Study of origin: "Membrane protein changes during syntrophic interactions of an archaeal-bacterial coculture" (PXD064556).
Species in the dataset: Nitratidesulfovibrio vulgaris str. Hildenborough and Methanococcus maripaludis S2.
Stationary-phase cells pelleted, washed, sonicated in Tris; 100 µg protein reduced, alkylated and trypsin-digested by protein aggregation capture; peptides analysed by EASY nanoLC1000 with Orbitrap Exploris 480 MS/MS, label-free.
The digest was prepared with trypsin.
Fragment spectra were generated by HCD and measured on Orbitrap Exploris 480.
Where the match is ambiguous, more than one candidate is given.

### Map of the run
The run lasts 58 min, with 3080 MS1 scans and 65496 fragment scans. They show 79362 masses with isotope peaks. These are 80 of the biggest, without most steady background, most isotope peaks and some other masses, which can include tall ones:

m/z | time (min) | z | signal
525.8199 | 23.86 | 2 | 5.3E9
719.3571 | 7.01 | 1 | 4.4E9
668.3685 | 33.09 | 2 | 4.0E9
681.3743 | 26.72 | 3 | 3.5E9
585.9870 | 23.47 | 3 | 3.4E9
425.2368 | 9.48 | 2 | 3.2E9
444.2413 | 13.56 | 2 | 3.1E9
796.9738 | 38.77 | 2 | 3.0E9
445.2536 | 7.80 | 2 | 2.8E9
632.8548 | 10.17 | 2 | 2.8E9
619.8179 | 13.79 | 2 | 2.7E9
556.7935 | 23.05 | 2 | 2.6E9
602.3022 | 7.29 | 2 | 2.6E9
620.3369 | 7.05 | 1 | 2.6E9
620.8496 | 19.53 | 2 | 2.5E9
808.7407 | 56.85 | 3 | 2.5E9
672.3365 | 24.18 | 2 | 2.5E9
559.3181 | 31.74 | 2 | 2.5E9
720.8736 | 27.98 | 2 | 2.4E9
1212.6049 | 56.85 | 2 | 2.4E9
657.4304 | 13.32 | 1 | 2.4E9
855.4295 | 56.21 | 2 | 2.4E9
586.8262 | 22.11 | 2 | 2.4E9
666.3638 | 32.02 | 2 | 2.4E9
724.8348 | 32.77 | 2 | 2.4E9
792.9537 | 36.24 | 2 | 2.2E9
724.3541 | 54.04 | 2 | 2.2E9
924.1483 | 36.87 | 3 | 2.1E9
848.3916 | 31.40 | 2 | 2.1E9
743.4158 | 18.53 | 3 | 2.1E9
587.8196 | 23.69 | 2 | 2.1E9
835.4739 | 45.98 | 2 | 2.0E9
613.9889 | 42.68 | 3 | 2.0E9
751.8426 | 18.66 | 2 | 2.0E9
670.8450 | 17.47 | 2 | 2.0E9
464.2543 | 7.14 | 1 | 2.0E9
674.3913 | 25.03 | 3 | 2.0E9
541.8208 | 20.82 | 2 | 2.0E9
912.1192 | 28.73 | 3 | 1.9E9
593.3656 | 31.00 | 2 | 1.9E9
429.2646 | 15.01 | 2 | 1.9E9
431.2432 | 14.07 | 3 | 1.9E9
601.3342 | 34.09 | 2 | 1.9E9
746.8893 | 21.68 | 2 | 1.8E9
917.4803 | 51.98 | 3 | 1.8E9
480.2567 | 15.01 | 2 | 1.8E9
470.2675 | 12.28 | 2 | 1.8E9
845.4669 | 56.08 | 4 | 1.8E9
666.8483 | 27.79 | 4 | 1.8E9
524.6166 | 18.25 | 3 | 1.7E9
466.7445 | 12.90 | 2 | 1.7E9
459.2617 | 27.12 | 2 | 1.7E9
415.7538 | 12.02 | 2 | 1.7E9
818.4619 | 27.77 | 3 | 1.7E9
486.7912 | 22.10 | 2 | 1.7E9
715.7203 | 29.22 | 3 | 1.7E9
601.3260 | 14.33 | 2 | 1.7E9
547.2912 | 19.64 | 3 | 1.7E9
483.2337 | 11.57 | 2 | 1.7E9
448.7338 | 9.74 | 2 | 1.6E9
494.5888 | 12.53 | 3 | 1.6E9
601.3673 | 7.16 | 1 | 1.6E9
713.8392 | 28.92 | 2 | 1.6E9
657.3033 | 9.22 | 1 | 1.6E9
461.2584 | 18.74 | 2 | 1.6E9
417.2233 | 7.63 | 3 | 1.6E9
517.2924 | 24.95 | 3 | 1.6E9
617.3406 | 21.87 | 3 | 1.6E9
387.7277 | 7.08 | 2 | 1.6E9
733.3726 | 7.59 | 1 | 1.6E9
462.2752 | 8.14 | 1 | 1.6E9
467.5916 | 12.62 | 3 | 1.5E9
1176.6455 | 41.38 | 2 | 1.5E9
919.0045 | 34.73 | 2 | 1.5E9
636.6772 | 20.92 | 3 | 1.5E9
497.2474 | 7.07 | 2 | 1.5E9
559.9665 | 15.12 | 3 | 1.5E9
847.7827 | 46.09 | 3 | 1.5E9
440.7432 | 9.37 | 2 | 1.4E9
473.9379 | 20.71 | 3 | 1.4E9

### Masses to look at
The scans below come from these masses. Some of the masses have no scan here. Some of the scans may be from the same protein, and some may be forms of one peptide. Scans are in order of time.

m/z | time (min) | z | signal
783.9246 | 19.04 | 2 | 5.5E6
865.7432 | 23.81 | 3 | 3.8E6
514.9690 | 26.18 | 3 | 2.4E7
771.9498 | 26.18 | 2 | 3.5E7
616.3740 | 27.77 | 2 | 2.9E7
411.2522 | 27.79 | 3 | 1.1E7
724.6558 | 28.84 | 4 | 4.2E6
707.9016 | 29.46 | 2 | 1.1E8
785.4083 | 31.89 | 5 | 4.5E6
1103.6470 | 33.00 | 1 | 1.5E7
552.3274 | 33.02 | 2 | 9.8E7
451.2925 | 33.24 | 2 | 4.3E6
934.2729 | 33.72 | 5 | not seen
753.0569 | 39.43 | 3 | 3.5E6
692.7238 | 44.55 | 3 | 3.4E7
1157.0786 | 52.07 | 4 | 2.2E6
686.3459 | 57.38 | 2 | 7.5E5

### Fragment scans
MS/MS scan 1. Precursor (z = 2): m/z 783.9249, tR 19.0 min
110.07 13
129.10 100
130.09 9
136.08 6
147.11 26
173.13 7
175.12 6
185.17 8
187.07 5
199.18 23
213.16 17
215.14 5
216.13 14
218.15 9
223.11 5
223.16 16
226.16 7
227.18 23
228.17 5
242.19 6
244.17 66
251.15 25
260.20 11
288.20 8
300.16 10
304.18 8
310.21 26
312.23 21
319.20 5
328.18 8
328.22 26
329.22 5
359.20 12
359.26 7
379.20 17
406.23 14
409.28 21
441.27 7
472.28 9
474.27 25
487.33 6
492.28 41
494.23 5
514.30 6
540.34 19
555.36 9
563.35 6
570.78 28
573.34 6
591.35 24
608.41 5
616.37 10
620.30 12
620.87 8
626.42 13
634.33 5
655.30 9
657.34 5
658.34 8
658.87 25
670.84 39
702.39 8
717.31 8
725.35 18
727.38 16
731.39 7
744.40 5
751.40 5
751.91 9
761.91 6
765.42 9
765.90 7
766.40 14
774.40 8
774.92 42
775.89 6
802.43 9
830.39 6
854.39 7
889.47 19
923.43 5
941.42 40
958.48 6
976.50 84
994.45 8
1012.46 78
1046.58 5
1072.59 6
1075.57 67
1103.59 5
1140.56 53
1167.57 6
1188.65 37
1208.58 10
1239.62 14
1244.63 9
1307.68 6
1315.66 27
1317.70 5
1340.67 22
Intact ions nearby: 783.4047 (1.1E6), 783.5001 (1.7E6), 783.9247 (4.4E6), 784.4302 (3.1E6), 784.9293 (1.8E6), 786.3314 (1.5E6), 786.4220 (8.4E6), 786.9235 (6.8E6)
Best candidate: no peptide assigned

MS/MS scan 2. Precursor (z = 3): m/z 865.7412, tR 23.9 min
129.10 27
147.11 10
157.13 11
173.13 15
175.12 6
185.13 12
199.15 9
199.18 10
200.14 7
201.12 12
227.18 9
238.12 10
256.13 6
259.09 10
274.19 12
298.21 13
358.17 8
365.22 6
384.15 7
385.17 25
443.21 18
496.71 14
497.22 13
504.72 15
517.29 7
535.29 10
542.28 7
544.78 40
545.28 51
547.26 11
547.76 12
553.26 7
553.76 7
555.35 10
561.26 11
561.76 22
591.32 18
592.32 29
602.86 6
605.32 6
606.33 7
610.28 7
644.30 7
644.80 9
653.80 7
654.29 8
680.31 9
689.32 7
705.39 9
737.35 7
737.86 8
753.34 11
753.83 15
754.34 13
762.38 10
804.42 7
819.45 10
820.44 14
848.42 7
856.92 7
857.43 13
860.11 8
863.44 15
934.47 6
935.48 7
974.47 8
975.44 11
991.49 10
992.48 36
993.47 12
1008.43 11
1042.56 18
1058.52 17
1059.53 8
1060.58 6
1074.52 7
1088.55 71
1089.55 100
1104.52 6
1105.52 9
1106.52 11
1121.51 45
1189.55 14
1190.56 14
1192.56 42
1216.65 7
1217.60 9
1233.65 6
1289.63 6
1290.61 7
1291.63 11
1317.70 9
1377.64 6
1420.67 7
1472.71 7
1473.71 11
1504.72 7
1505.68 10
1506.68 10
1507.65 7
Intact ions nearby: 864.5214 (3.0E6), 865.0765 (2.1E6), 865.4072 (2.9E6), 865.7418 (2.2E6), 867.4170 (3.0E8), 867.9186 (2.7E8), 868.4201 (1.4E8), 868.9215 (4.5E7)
Best candidate: no confident match
Several fragments fit a peptide of similar m/z: TVEM[Oxidation]HHEQLPSAEPGDNIGFNVR/3 at m/z 865.08, with 175.12 -> y(1); 201.12 -> b(2); 274.19 -> y(2); 535.29 -> y(4); 592.32 -> y(5); 819.45 -> y(7); 1088.55 -> y(10); 1121.51 -> b(9); 1217.60 -> y(11); 1472.71 -> y(14)

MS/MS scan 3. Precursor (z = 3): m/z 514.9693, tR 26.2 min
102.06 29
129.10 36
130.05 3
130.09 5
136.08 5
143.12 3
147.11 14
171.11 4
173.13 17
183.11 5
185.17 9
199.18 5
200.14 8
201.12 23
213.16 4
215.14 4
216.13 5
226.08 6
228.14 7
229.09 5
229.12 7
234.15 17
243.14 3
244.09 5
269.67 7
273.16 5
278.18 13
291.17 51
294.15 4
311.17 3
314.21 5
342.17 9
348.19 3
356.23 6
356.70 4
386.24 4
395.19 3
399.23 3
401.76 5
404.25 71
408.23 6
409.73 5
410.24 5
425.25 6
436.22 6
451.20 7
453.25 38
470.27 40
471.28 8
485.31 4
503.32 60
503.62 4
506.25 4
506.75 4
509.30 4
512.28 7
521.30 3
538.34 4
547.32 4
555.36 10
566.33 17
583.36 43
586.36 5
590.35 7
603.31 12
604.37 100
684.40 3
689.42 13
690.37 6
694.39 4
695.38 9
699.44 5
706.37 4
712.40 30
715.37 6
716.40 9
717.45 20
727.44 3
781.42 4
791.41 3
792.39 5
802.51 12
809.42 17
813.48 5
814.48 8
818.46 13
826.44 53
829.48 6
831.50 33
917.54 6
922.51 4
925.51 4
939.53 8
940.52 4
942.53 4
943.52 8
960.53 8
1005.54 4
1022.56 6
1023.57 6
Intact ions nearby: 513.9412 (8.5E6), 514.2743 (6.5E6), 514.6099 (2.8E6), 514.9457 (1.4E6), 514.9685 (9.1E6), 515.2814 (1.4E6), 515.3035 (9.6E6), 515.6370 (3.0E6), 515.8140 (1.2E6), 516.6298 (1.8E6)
Best candidate: KLNNIENLTVLGSK, 99%
From: Conserved archaeal protein, pyruvate oxidoreductase-associated (porE, Q6LX49)
Peak labels: 102.06 -> immonium E; 129.10 -> y(1)-18; 130.09 -> y(1)-17; 143.12 -> int LG-28; 147.11 -> y(1); 171.11 -> int LG; 173.13 -> int TV-28; 183.11 -> int TV-18; 185.17 -> int VL-28; 200.14 -> int LN-28; 201.12 -> int TV; 213.16 -> int VL; 215.14 -> int LT; 216.13 -> y(2)-18; 226.08 -> int EN-18; 228.14 -> int LN; 229.09 -> int NN; 234.15 -> y(2); 243.14 -> int IE; 244.09 -> int EN; 273.16 -> y(3)-18; 291.17 -> y(3); 314.21 -> int LTV; 348.19 -> b(6)-17^2+; 356.23 -> b(3); 356.70 -> b(6)^2+; 386.24 -> y(4)-18; 404.25 -> y(4); 453.25 -> b(4)-17; 470.27 -> b(4); 485.31 -> y(5)-18; 503.32 -> y(5); 509.30 -> precursor-17^3+; 512.28 -> b(9)-17^2+; 555.36 -> a(5); 566.33 -> b(5)-17; 583.36 -> b(5); 586.36 -> y(6)-18; 604.37 -> y(6); 684.40 -> a(6); 694.39 -> b(6)-18; 695.38 -> b(6)-17; 699.44 -> y(7)-18; 712.40 -> b(6); 717.45 -> y(7); 809.42 -> b(7)-17; 813.48 -> y(8)-18; 814.48 -> y(8)-17; 826.44 -> b(7); 831.50 -> y(8); 922.51 -> b(8)-17; 939.53 -> b(8); 942.53 -> y(9)-18; 960.53 -> y(9); 1022.56 -> b(9)-18

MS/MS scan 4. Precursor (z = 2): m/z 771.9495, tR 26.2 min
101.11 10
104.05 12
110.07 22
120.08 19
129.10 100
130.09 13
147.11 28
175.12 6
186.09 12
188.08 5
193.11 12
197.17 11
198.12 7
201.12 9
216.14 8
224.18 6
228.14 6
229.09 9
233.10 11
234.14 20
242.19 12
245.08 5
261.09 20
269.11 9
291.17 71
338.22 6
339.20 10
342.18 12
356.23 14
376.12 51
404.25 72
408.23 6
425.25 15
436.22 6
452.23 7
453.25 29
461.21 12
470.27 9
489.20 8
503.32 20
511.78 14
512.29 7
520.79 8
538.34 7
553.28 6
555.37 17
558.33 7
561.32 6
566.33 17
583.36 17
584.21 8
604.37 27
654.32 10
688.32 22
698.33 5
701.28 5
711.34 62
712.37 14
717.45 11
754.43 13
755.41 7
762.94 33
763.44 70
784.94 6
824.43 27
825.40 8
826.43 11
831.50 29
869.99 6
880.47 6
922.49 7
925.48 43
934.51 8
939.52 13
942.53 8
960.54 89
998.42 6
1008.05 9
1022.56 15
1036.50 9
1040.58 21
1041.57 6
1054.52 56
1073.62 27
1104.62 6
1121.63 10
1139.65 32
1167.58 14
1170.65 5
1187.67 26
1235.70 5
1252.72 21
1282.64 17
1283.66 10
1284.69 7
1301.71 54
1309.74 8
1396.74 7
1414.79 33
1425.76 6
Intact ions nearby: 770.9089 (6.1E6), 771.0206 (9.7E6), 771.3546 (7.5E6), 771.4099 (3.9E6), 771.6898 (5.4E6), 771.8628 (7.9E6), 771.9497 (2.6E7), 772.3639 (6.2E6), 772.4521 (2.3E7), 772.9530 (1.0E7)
The same neutral mass as scan 3, in a different charge state and at about the same time. Recurring here: scan 3's y(2), y(3), y(4), y(5), y(6), y(7), y(8) and y(9).
Best candidate: KLNNIENLTVLGSK, 99%
From: Conserved archaeal protein, pyruvate oxidoreductase-associated (porE, Q6LX49)
Peak labels: 101.11 -> a(1); 129.10 -> y(1)-18; 130.09 -> y(1)-17; 147.11 -> y(1); 201.12 -> int TV; 216.14 -> y(2)-18; 224.18 -> b(2)-18; 228.14 -> int LN; 229.09 -> int NN; 234.14 -> y(2); 242.19 -> b(2); 291.17 -> y(3); 338.22 -> b(3)-18; 339.20 -> b(3)-17; 342.18 -> int LNN; 356.23 -> b(3); 404.25 -> y(4); 453.25 -> b(4)-17; 470.27 -> b(4); 503.32 -> y(5); 511.78 -> b(9)-18^2+; 520.79 -> b(9)^2+; 561.32 -> b(10)-18^2+; 566.33 -> b(5)-17; 583.36 -> b(5); 604.37 -> y(6); 717.45 -> y(7); 762.94 -> precursor-18^2+; 763.44 -> precursor-17^2+; 831.50 -> y(8); 922.49 -> b(8)-17; 939.52 -> b(8); 942.53 -> y(9)-18; 960.54 -> y(9); 1022.56 -> b(9)-18; 1040.58 -> b(9); 1073.62 -> y(10); 1121.63 -> b(10)-18; 1139.65 -> b(10); 1170.65 -> y(11)-17; 1187.67 -> y(11); 1235.70 -> b(11)-17; 1252.72 -> b(11); 1284.69 -> y(12)-17; 1301.71 -> y(12); 1309.74 -> b(12); 1414.79 -> y(13)

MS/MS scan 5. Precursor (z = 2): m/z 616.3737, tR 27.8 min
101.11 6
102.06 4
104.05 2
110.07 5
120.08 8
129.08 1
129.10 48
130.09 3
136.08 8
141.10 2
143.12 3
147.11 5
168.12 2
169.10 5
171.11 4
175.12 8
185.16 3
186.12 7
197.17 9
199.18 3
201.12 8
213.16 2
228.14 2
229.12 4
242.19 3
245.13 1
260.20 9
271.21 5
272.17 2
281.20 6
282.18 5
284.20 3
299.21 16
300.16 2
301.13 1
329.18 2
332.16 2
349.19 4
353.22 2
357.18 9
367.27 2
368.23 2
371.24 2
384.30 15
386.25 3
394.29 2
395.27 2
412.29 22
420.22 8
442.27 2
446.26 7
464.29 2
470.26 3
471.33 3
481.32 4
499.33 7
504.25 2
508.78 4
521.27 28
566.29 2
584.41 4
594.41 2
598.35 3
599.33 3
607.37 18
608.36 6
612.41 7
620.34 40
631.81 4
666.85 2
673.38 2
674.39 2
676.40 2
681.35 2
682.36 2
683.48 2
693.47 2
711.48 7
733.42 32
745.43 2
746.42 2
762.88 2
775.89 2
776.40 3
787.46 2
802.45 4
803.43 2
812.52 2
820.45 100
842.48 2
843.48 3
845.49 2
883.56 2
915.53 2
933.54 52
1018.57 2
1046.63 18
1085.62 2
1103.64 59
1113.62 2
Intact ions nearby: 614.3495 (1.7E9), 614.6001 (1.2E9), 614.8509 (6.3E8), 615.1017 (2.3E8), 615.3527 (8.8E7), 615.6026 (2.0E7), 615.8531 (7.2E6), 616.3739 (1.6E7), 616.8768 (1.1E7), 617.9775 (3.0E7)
Best candidate: KGLLSLVTASSR, 99%
From: Conserved archaeal protein, pyruvate oxidoreductase-associated (porE, Q6LX49)
Peak labels: 101.11 -> a(1); 143.12 -> int GL-28; 168.12 -> b(2)-18; 169.10 -> b(2)-17; 171.11 -> int GL; 175.12 -> y(1); 185.16 -> int LV-28; 186.12 -> b(2); 201.12 -> int LS; 213.16 -> int LV; 245.13 -> y(2)-17; 271.21 -> a(3); 281.20 -> b(3)-18; 282.18 -> b(3)-17; 284.20 -> int GLL; 299.21 -> b(3); 332.16 -> y(3)-17; 349.19 -> y(3); 384.30 -> a(4); 394.29 -> b(4)-18; 395.27 -> b(4)-17; 412.29 -> b(4); 420.22 -> y(4); 481.32 -> b(5)-18; 499.33 -> b(5); 504.25 -> y(5)-17; 521.27 -> y(5); 584.41 -> a(6); 607.37 -> precursor-18^2+; 612.41 -> b(6); 620.34 -> y(6); 683.48 -> a(7); 693.47 -> b(7)-18; 711.48 -> b(7); 733.42 -> y(7); 802.45 -> y(8)-18; 803.43 -> y(8)-17; 812.52 -> b(8); 820.45 -> y(8); 883.56 -> b(9); 915.53 -> y(9)-18; 933.54 -> y(9); 1046.63 -> y(10); 1085.62 -> y(11)-18; 1103.64 -> y(11)

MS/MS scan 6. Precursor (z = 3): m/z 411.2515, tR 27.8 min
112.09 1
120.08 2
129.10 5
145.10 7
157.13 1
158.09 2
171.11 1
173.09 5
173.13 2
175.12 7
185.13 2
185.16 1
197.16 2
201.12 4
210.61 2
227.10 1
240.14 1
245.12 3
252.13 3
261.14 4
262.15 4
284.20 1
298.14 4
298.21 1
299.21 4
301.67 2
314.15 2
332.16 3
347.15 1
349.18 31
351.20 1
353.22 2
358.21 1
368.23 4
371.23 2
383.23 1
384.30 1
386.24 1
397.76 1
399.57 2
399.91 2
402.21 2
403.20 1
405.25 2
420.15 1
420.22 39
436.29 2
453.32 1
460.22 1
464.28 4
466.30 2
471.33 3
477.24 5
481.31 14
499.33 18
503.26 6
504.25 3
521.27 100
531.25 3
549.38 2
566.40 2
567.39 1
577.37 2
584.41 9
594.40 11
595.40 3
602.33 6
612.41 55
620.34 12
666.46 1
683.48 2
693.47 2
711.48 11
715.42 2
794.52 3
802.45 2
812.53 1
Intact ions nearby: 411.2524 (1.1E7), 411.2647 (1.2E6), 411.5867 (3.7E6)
The same neutral mass as scan 5, in a different charge state and at about the same time. Shared peaks include that scan's b(6), b(7), b(8), y(1), y(3), y(4), y(5) and y(6).
Best candidate: KGLLSLVTASSR, 98%
From: Conserved archaeal protein, pyruvate oxidoreductase-associated (porE, Q6LX49)
Peak labels: 112.09 -> immonium R-17; 145.10 -> int TA-28; 158.09 -> y(1)-17; 171.11 -> int GL; 173.09 -> int TA; 173.13 -> int LS-28; 175.12 -> y(1); 201.12 -> int LS; 210.61 -> y(4)^2+; 245.12 -> y(2)-17; 252.13 -> y(5)-18^2+; 261.14 -> y(5)^2+; 262.15 -> y(2); 284.20 -> int GLL; 299.21 -> b(3); 301.67 -> y(6)-18^2+; 332.16 -> y(3)-17; 349.18 -> y(3); 358.21 -> y(7)-18^2+; 371.23 -> int GLLS; 397.76 -> b(8)-18^2+; 402.21 -> y(4)-18; 405.25 -> precursor-18^3+; 420.22 -> y(4); 471.33 -> a(5); 481.31 -> b(5)-18; 499.33 -> b(5); 503.26 -> y(5)-18; 521.27 -> y(5); 584.41 -> a(6); 594.40 -> b(6)-18; 602.33 -> y(6)-18; 612.41 -> b(6); 620.34 -> y(6); 683.48 -> a(7); 693.47 -> b(7)-18; 711.48 -> b(7); 715.42 -> y(7)-18; 794.52 -> b(8)-18; 802.45 -> y(8)-18; 812.53 -> b(8)

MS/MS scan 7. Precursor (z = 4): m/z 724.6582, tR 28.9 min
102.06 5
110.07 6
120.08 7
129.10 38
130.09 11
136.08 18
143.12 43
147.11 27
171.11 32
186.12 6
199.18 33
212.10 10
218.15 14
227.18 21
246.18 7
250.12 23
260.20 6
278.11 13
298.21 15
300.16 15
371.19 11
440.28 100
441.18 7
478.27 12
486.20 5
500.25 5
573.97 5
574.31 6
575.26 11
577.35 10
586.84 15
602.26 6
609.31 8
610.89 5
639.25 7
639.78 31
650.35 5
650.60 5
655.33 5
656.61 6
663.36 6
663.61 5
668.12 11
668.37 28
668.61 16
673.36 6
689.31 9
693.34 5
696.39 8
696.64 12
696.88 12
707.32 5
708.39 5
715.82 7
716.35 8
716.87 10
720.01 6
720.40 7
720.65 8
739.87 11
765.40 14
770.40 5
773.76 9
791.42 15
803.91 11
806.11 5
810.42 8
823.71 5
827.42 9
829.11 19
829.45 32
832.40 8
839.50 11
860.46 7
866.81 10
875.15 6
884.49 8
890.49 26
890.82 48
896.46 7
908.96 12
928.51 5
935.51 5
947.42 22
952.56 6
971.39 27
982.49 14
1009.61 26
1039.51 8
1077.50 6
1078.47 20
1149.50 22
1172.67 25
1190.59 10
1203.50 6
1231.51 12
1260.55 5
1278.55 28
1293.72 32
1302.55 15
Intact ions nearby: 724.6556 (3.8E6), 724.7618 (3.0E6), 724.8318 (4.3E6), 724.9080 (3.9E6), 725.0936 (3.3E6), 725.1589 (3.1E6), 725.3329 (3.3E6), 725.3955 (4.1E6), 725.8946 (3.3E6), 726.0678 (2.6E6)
Best candidate: not identified

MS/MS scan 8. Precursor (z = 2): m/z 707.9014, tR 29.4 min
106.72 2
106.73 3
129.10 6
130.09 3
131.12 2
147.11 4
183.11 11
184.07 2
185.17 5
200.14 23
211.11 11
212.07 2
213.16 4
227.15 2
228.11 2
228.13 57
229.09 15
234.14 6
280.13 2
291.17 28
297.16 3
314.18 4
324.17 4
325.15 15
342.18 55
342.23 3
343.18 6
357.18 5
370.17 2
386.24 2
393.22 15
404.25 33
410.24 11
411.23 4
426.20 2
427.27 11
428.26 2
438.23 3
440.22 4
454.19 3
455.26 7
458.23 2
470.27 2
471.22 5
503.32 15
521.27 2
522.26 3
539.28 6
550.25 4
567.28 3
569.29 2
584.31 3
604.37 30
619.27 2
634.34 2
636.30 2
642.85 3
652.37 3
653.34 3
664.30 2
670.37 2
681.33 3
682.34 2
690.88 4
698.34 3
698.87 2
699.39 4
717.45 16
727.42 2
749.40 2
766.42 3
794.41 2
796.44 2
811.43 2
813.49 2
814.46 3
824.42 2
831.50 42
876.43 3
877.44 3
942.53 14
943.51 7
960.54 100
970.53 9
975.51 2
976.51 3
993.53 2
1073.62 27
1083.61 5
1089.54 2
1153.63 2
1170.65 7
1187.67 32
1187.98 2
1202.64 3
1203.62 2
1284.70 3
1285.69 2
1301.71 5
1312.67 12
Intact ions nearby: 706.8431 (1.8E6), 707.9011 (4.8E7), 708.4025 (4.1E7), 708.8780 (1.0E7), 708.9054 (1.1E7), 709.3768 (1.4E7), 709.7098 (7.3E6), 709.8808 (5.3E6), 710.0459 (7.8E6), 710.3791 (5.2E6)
Against scan 4, the neutral mass is about 128.10 Da lighter. Shared peaks include that scan's y(5), y(6), y(7), y(8), y(9), y(10), y(11) and y(12). Moved by the same mass: that scan's b(3) to 228.13 (b(2) here), b(4) to 342.18 (b(3) here), b(5) to 455.26 (b(4) here), b(8) to 811.43 (b(7) here).
Best candidate: LNNIENLTVLGSK, 99%
From: Conserved archaeal protein, pyruvate oxidoreductase-associated (porE, Q6LX49)
Peak labels: 129.10 -> y(1)-18; 130.09 -> y(1)-17; 147.11 -> y(1); 185.17 -> int VL-28; 200.14 -> a(2); 211.11 -> b(2)-17; 213.16 -> int VL; 228.13 -> b(2); 229.09 -> int NN; 234.14 -> y(2); 291.17 -> y(3); 314.18 -> a(3); 324.17 -> b(3)-18; 325.15 -> b(3)-17; 342.18 -> b(3); 357.18 -> int NIE; 386.24 -> y(4)-18; 404.25 -> y(4); 427.27 -> a(4); 438.23 -> b(4)-17; 455.26 -> b(4); 458.23 -> int ENLT; 503.32 -> y(5); 567.28 -> b(5)-17; 584.31 -> b(5); 604.37 -> y(6); 642.85 -> y(12)-17^2+; 681.33 -> b(6)-17; 698.34 -> b(6); 699.39 -> precursor-17^2+; 717.45 -> y(7); 794.41 -> b(7)-17; 811.43 -> b(7); 813.49 -> y(8)-18; 814.46 -> y(8)-17; 831.50 -> y(8); 942.53 -> y(9)-18; 943.51 -> y(9)-17; 960.54 -> y(9); 1073.62 -> y(10); 1170.65 -> y(11)-17; 1187.67 -> y(11); 1301.71 -> y(12)

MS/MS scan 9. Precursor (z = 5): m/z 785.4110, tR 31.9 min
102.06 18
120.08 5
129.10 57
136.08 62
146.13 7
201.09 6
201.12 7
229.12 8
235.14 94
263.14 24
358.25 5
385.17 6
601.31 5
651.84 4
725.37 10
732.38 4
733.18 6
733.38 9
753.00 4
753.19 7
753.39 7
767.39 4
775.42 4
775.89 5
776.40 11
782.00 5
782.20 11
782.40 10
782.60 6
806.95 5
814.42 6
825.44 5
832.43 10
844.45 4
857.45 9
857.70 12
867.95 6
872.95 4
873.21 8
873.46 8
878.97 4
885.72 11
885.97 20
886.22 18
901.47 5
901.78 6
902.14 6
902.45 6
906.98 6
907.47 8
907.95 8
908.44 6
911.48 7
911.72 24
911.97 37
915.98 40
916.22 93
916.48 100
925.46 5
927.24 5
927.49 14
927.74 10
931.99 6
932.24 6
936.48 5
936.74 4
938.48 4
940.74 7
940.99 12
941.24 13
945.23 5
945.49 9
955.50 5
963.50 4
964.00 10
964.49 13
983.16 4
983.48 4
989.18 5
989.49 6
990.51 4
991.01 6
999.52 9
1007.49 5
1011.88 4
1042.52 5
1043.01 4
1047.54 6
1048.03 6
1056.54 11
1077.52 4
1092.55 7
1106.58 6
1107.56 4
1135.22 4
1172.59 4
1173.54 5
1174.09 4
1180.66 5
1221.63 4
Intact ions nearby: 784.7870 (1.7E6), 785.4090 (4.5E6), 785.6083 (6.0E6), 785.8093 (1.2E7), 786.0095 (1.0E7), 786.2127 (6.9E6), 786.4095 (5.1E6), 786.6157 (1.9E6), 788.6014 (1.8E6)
Best candidate: no peptide assigned

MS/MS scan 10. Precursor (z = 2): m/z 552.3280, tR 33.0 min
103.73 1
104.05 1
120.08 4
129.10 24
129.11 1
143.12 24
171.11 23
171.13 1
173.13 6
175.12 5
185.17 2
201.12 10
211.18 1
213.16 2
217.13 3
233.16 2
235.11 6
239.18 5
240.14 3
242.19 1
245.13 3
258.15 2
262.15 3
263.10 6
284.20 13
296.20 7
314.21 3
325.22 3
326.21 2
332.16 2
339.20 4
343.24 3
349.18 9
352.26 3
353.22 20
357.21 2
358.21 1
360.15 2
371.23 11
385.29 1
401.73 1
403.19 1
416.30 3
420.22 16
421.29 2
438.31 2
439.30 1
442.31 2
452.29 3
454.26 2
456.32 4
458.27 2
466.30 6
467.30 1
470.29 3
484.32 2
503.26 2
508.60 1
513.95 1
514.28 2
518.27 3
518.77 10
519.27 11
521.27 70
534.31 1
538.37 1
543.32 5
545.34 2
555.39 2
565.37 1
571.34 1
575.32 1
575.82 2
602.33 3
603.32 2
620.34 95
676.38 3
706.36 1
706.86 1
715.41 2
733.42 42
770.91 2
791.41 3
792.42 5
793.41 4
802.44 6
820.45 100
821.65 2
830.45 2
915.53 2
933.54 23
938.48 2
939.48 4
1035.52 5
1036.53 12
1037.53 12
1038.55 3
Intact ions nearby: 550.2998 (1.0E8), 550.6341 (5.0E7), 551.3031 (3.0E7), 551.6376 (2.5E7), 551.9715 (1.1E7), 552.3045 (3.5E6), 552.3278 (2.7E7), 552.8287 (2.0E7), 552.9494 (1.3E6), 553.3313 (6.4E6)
Against scan 6, this peptide measures about 128.09 Da lighter. Recurring here: scan 6's y(1), y(2), y(3), y(4), y(5) and y(6). Shifted by that mass: that scan's b(3) to 171.11 (b(2) here), b(5) to 371.23 (b(4) here), b(6) to 484.32 (b(5) here).
Best candidate: GLLSLVTASSR, 99%
From: Conserved archaeal protein, pyruvate oxidoreductase-associated (porE, Q6LX49)
Peak labels: 129.11 -> immonium R; 143.12 -> a(2); 171.11 -> b(2); 173.13 -> int LS-28; 175.12 -> y(1); 185.17 -> int LV-28; 201.12 -> int LS; 213.16 -> int LV; 245.13 -> y(2)-17; 262.15 -> y(2); 284.20 -> b(3); 296.20 -> int LLS-18; 314.21 -> int LLS; 332.16 -> y(3)-17; 343.24 -> a(4); 349.18 -> y(3); 353.22 -> b(4)-18; 358.21 -> y(7)-18^2+; 371.23 -> b(4); 401.73 -> y(8)-18^2+; 403.19 -> y(4)-17; 420.22 -> y(4); 456.32 -> a(5); 458.27 -> y(9)-18^2+; 466.30 -> b(5)-18; 484.32 -> b(5); 503.26 -> y(5)-18; 521.27 -> y(5); 543.32 -> precursor-18^2+; 565.37 -> b(6)-18; 602.33 -> y(6)-18; 620.34 -> y(6); 715.41 -> y(7)-18; 733.42 -> y(7); 802.44 -> y(8)-18; 820.45 -> y(8); 915.53 -> y(9)-18; 933.54 -> y(9)
Probably mixed in: IKDFLPFDMEKLR/3 at m/z 551.30, with 242.19 -> b(2); 357.21 -> b(3); 416.30 -> y(3); 545.34 -> y(4); 676.38 -> y(5); 791.41 -> y(6); 938.48 -> y(7)

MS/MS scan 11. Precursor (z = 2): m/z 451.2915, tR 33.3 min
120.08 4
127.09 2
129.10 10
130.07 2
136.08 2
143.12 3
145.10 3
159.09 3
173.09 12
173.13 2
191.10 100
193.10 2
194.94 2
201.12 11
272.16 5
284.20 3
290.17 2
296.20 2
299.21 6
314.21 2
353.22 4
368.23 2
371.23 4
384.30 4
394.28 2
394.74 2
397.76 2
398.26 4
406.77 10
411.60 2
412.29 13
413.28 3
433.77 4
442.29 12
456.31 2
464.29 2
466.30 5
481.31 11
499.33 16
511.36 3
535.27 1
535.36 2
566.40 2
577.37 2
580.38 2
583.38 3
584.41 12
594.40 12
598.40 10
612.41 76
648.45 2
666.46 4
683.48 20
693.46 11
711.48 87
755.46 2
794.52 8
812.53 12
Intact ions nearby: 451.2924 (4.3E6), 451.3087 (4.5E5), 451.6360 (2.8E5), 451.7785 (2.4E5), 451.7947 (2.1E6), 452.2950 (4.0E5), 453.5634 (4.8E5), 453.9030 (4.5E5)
Compared with scan 6, the neutral mass is about 330.16 Da lighter. Shared peaks include scan 6's b(3), b(5), b(6), b(7) and b(8). Moved by the same mass: scan 6's y(5) to 191.10 (y(2) here), y(6) to 290.17 (y(3) here).
Best candidate: KGLLSLVTA, 99%
From: Conserved archaeal protein, pyruvate oxidoreductase-associated (porE, Q6LX49)
Peak labels: 173.09 -> y(2)-18; 173.13 -> int LS-28; 191.10 -> y(2); 201.12 -> int LS; 272.16 -> y(3)-18; 284.20 -> int GLL; 290.17 -> y(3); 296.20 -> int LLS-18; 299.21 -> b(3); 314.21 -> int LLS; 371.23 -> int GLLS; 384.30 -> a(4); 394.28 -> b(4)-18; 397.76 -> b(8)-18^2+; 406.77 -> b(8)^2+; 412.29 -> b(4); 413.28 -> int LSLV; 442.29 -> precursor-18^2+; 481.31 -> b(5)-18; 499.33 -> b(5); 584.41 -> a(6); 594.40 -> b(6)-18; 612.41 -> b(6); 683.48 -> a(7); 693.46 -> b(7)-18; 711.48 -> b(7); 794.52 -> b(8)-18; 812.53 -> b(8)

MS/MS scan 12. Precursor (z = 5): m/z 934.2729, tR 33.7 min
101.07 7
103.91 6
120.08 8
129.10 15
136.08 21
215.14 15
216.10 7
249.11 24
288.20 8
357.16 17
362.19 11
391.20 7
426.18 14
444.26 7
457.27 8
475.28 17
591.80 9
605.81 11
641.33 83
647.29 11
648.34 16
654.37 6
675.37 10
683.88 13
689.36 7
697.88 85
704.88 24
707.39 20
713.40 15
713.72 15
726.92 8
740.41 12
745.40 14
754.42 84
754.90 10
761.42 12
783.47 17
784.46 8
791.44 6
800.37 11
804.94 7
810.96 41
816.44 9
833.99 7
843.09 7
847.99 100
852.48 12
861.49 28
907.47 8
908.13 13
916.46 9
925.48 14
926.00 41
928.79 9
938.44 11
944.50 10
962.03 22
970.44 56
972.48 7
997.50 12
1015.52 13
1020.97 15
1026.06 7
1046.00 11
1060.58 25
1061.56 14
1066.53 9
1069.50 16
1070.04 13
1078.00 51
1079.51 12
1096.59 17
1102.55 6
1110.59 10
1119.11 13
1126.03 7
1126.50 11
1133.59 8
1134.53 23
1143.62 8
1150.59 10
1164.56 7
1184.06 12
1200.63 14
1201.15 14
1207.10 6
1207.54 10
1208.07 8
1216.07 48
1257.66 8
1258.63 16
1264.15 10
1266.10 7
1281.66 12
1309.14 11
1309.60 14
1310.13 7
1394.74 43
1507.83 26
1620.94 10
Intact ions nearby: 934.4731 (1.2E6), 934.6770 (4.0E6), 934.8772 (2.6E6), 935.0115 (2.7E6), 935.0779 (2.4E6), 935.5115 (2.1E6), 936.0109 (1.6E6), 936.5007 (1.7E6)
Best candidate: no reliable match
Several fragments fit a peptide of similar m/z: VTSRPGQDGVVNAILLTE/2 at m/z 935.01, with 249.11 -> y(2); 362.19 -> y(3); 444.26 -> b(4); 475.28 -> y(4); 1143.62 -> y(11); 1281.66 -> b(13); 1394.74 -> b(14); 1507.83 -> b(15)

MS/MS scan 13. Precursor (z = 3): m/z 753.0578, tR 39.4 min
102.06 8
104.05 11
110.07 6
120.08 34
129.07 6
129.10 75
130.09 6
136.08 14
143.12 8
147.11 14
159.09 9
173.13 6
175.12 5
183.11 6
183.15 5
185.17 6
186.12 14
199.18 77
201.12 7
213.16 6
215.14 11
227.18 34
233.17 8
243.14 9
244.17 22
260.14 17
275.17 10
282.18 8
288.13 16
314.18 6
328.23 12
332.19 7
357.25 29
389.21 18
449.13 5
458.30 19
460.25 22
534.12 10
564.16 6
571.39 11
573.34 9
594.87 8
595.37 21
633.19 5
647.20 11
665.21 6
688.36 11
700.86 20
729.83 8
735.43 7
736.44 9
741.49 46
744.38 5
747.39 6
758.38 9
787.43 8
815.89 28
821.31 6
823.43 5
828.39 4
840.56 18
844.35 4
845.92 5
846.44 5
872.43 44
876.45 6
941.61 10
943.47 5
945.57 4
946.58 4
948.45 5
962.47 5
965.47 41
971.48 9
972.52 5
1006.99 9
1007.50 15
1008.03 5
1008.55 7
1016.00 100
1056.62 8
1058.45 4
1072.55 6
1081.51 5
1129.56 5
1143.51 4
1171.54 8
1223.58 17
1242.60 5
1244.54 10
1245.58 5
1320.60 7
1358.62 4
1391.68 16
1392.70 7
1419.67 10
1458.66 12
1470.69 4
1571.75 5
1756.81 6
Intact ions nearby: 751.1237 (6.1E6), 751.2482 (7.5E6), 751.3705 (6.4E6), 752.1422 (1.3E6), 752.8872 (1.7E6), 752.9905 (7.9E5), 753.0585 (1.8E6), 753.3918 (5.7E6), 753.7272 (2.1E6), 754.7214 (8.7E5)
Best candidate: none found

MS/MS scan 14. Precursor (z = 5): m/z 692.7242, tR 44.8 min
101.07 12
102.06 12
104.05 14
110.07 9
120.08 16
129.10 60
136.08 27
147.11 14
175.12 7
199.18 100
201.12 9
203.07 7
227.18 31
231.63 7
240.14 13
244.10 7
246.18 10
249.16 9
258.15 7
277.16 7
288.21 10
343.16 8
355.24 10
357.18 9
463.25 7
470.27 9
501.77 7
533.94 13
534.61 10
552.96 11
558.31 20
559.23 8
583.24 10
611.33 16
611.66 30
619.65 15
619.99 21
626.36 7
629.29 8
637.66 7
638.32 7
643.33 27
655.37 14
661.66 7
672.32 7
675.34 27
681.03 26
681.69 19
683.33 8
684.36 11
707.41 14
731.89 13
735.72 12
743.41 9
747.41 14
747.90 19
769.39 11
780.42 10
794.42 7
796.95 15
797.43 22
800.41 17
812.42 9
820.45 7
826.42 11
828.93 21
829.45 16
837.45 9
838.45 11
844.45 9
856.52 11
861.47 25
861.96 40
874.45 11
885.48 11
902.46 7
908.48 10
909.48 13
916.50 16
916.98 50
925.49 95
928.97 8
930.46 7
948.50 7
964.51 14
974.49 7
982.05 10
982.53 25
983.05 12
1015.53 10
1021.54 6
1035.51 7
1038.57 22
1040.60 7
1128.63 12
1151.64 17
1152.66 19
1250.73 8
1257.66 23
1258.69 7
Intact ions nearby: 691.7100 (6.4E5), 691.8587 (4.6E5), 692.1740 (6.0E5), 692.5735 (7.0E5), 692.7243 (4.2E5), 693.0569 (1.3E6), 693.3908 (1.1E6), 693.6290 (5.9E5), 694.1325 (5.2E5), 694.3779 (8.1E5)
Best candidate: no reliable match
Several fragments fit a peptide of similar m/z: IIQEVNEVLISMGFKEVK/3 at m/z 692.72, with 147.11 -> y(1); 227.18 -> b(2); 246.18 -> y(2); 355.24 -> b(3); 707.41 -> y(6); 838.45 -> y(7); 1038.57 -> y(9); 1250.73 -> y(11)

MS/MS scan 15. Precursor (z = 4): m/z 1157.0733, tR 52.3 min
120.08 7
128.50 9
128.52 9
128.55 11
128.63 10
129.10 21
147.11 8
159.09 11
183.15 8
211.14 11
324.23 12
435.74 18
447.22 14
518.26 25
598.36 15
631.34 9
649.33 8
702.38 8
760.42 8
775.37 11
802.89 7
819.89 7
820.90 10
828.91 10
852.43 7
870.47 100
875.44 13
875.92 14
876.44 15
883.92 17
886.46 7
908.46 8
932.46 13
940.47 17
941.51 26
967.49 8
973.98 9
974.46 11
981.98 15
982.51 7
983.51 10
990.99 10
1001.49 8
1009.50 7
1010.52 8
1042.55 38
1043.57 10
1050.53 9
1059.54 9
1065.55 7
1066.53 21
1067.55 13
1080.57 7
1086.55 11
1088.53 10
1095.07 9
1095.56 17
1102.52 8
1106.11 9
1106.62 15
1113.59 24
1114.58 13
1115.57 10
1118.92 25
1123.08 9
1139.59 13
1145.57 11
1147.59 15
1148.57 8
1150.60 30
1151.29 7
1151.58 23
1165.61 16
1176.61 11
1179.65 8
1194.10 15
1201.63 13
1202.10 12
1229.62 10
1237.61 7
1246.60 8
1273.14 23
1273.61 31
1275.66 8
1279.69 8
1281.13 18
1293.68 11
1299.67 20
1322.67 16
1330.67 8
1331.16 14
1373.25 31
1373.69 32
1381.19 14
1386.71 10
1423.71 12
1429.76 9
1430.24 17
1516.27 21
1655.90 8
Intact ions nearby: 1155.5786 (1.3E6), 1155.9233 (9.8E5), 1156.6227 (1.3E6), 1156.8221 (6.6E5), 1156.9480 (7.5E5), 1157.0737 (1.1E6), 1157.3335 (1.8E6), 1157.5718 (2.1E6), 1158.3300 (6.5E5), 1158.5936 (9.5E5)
Best candidate: not identified

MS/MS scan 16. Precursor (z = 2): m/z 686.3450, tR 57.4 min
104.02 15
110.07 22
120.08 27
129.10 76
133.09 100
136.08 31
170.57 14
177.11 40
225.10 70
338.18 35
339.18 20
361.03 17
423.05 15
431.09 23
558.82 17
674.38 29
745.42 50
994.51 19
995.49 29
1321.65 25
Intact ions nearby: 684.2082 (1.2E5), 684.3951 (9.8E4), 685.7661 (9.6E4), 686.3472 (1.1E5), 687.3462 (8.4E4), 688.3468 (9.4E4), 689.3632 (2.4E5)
Best candidate: unassigned

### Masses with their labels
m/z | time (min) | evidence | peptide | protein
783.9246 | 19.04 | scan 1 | no label | -
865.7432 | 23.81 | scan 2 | no label | -
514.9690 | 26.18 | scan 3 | KLNNIENLTVLGSK | porE
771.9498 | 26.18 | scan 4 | KLNNIENLTVLGSK | porE
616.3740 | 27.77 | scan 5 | KGLLSLVTASSR | porE
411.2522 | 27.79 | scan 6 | KGLLSLVTASSR | porE
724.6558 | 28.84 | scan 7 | no label | -
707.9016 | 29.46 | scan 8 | LNNIENLTVLGSK | porE
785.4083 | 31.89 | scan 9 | no label | -
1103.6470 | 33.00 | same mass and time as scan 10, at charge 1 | GLLSLVTASSR | porE
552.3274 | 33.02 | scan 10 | GLLSLVTASSR | porE
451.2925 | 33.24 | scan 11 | KGLLSLVTA | porE
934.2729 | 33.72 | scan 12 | no label | -
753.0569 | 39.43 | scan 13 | no label | -
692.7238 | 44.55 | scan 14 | no label | -
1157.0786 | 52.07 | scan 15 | no label | -
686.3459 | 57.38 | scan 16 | no label | -

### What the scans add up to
- Scans 3, 4, 5, 6, 8, 10 and 11: 5 peptides of Conserved archaeal protein, pyruvate oxidoreductase-associated (porE, Q6LX49). These scans cover residues 133-146 and 153-164 of its 167 residues.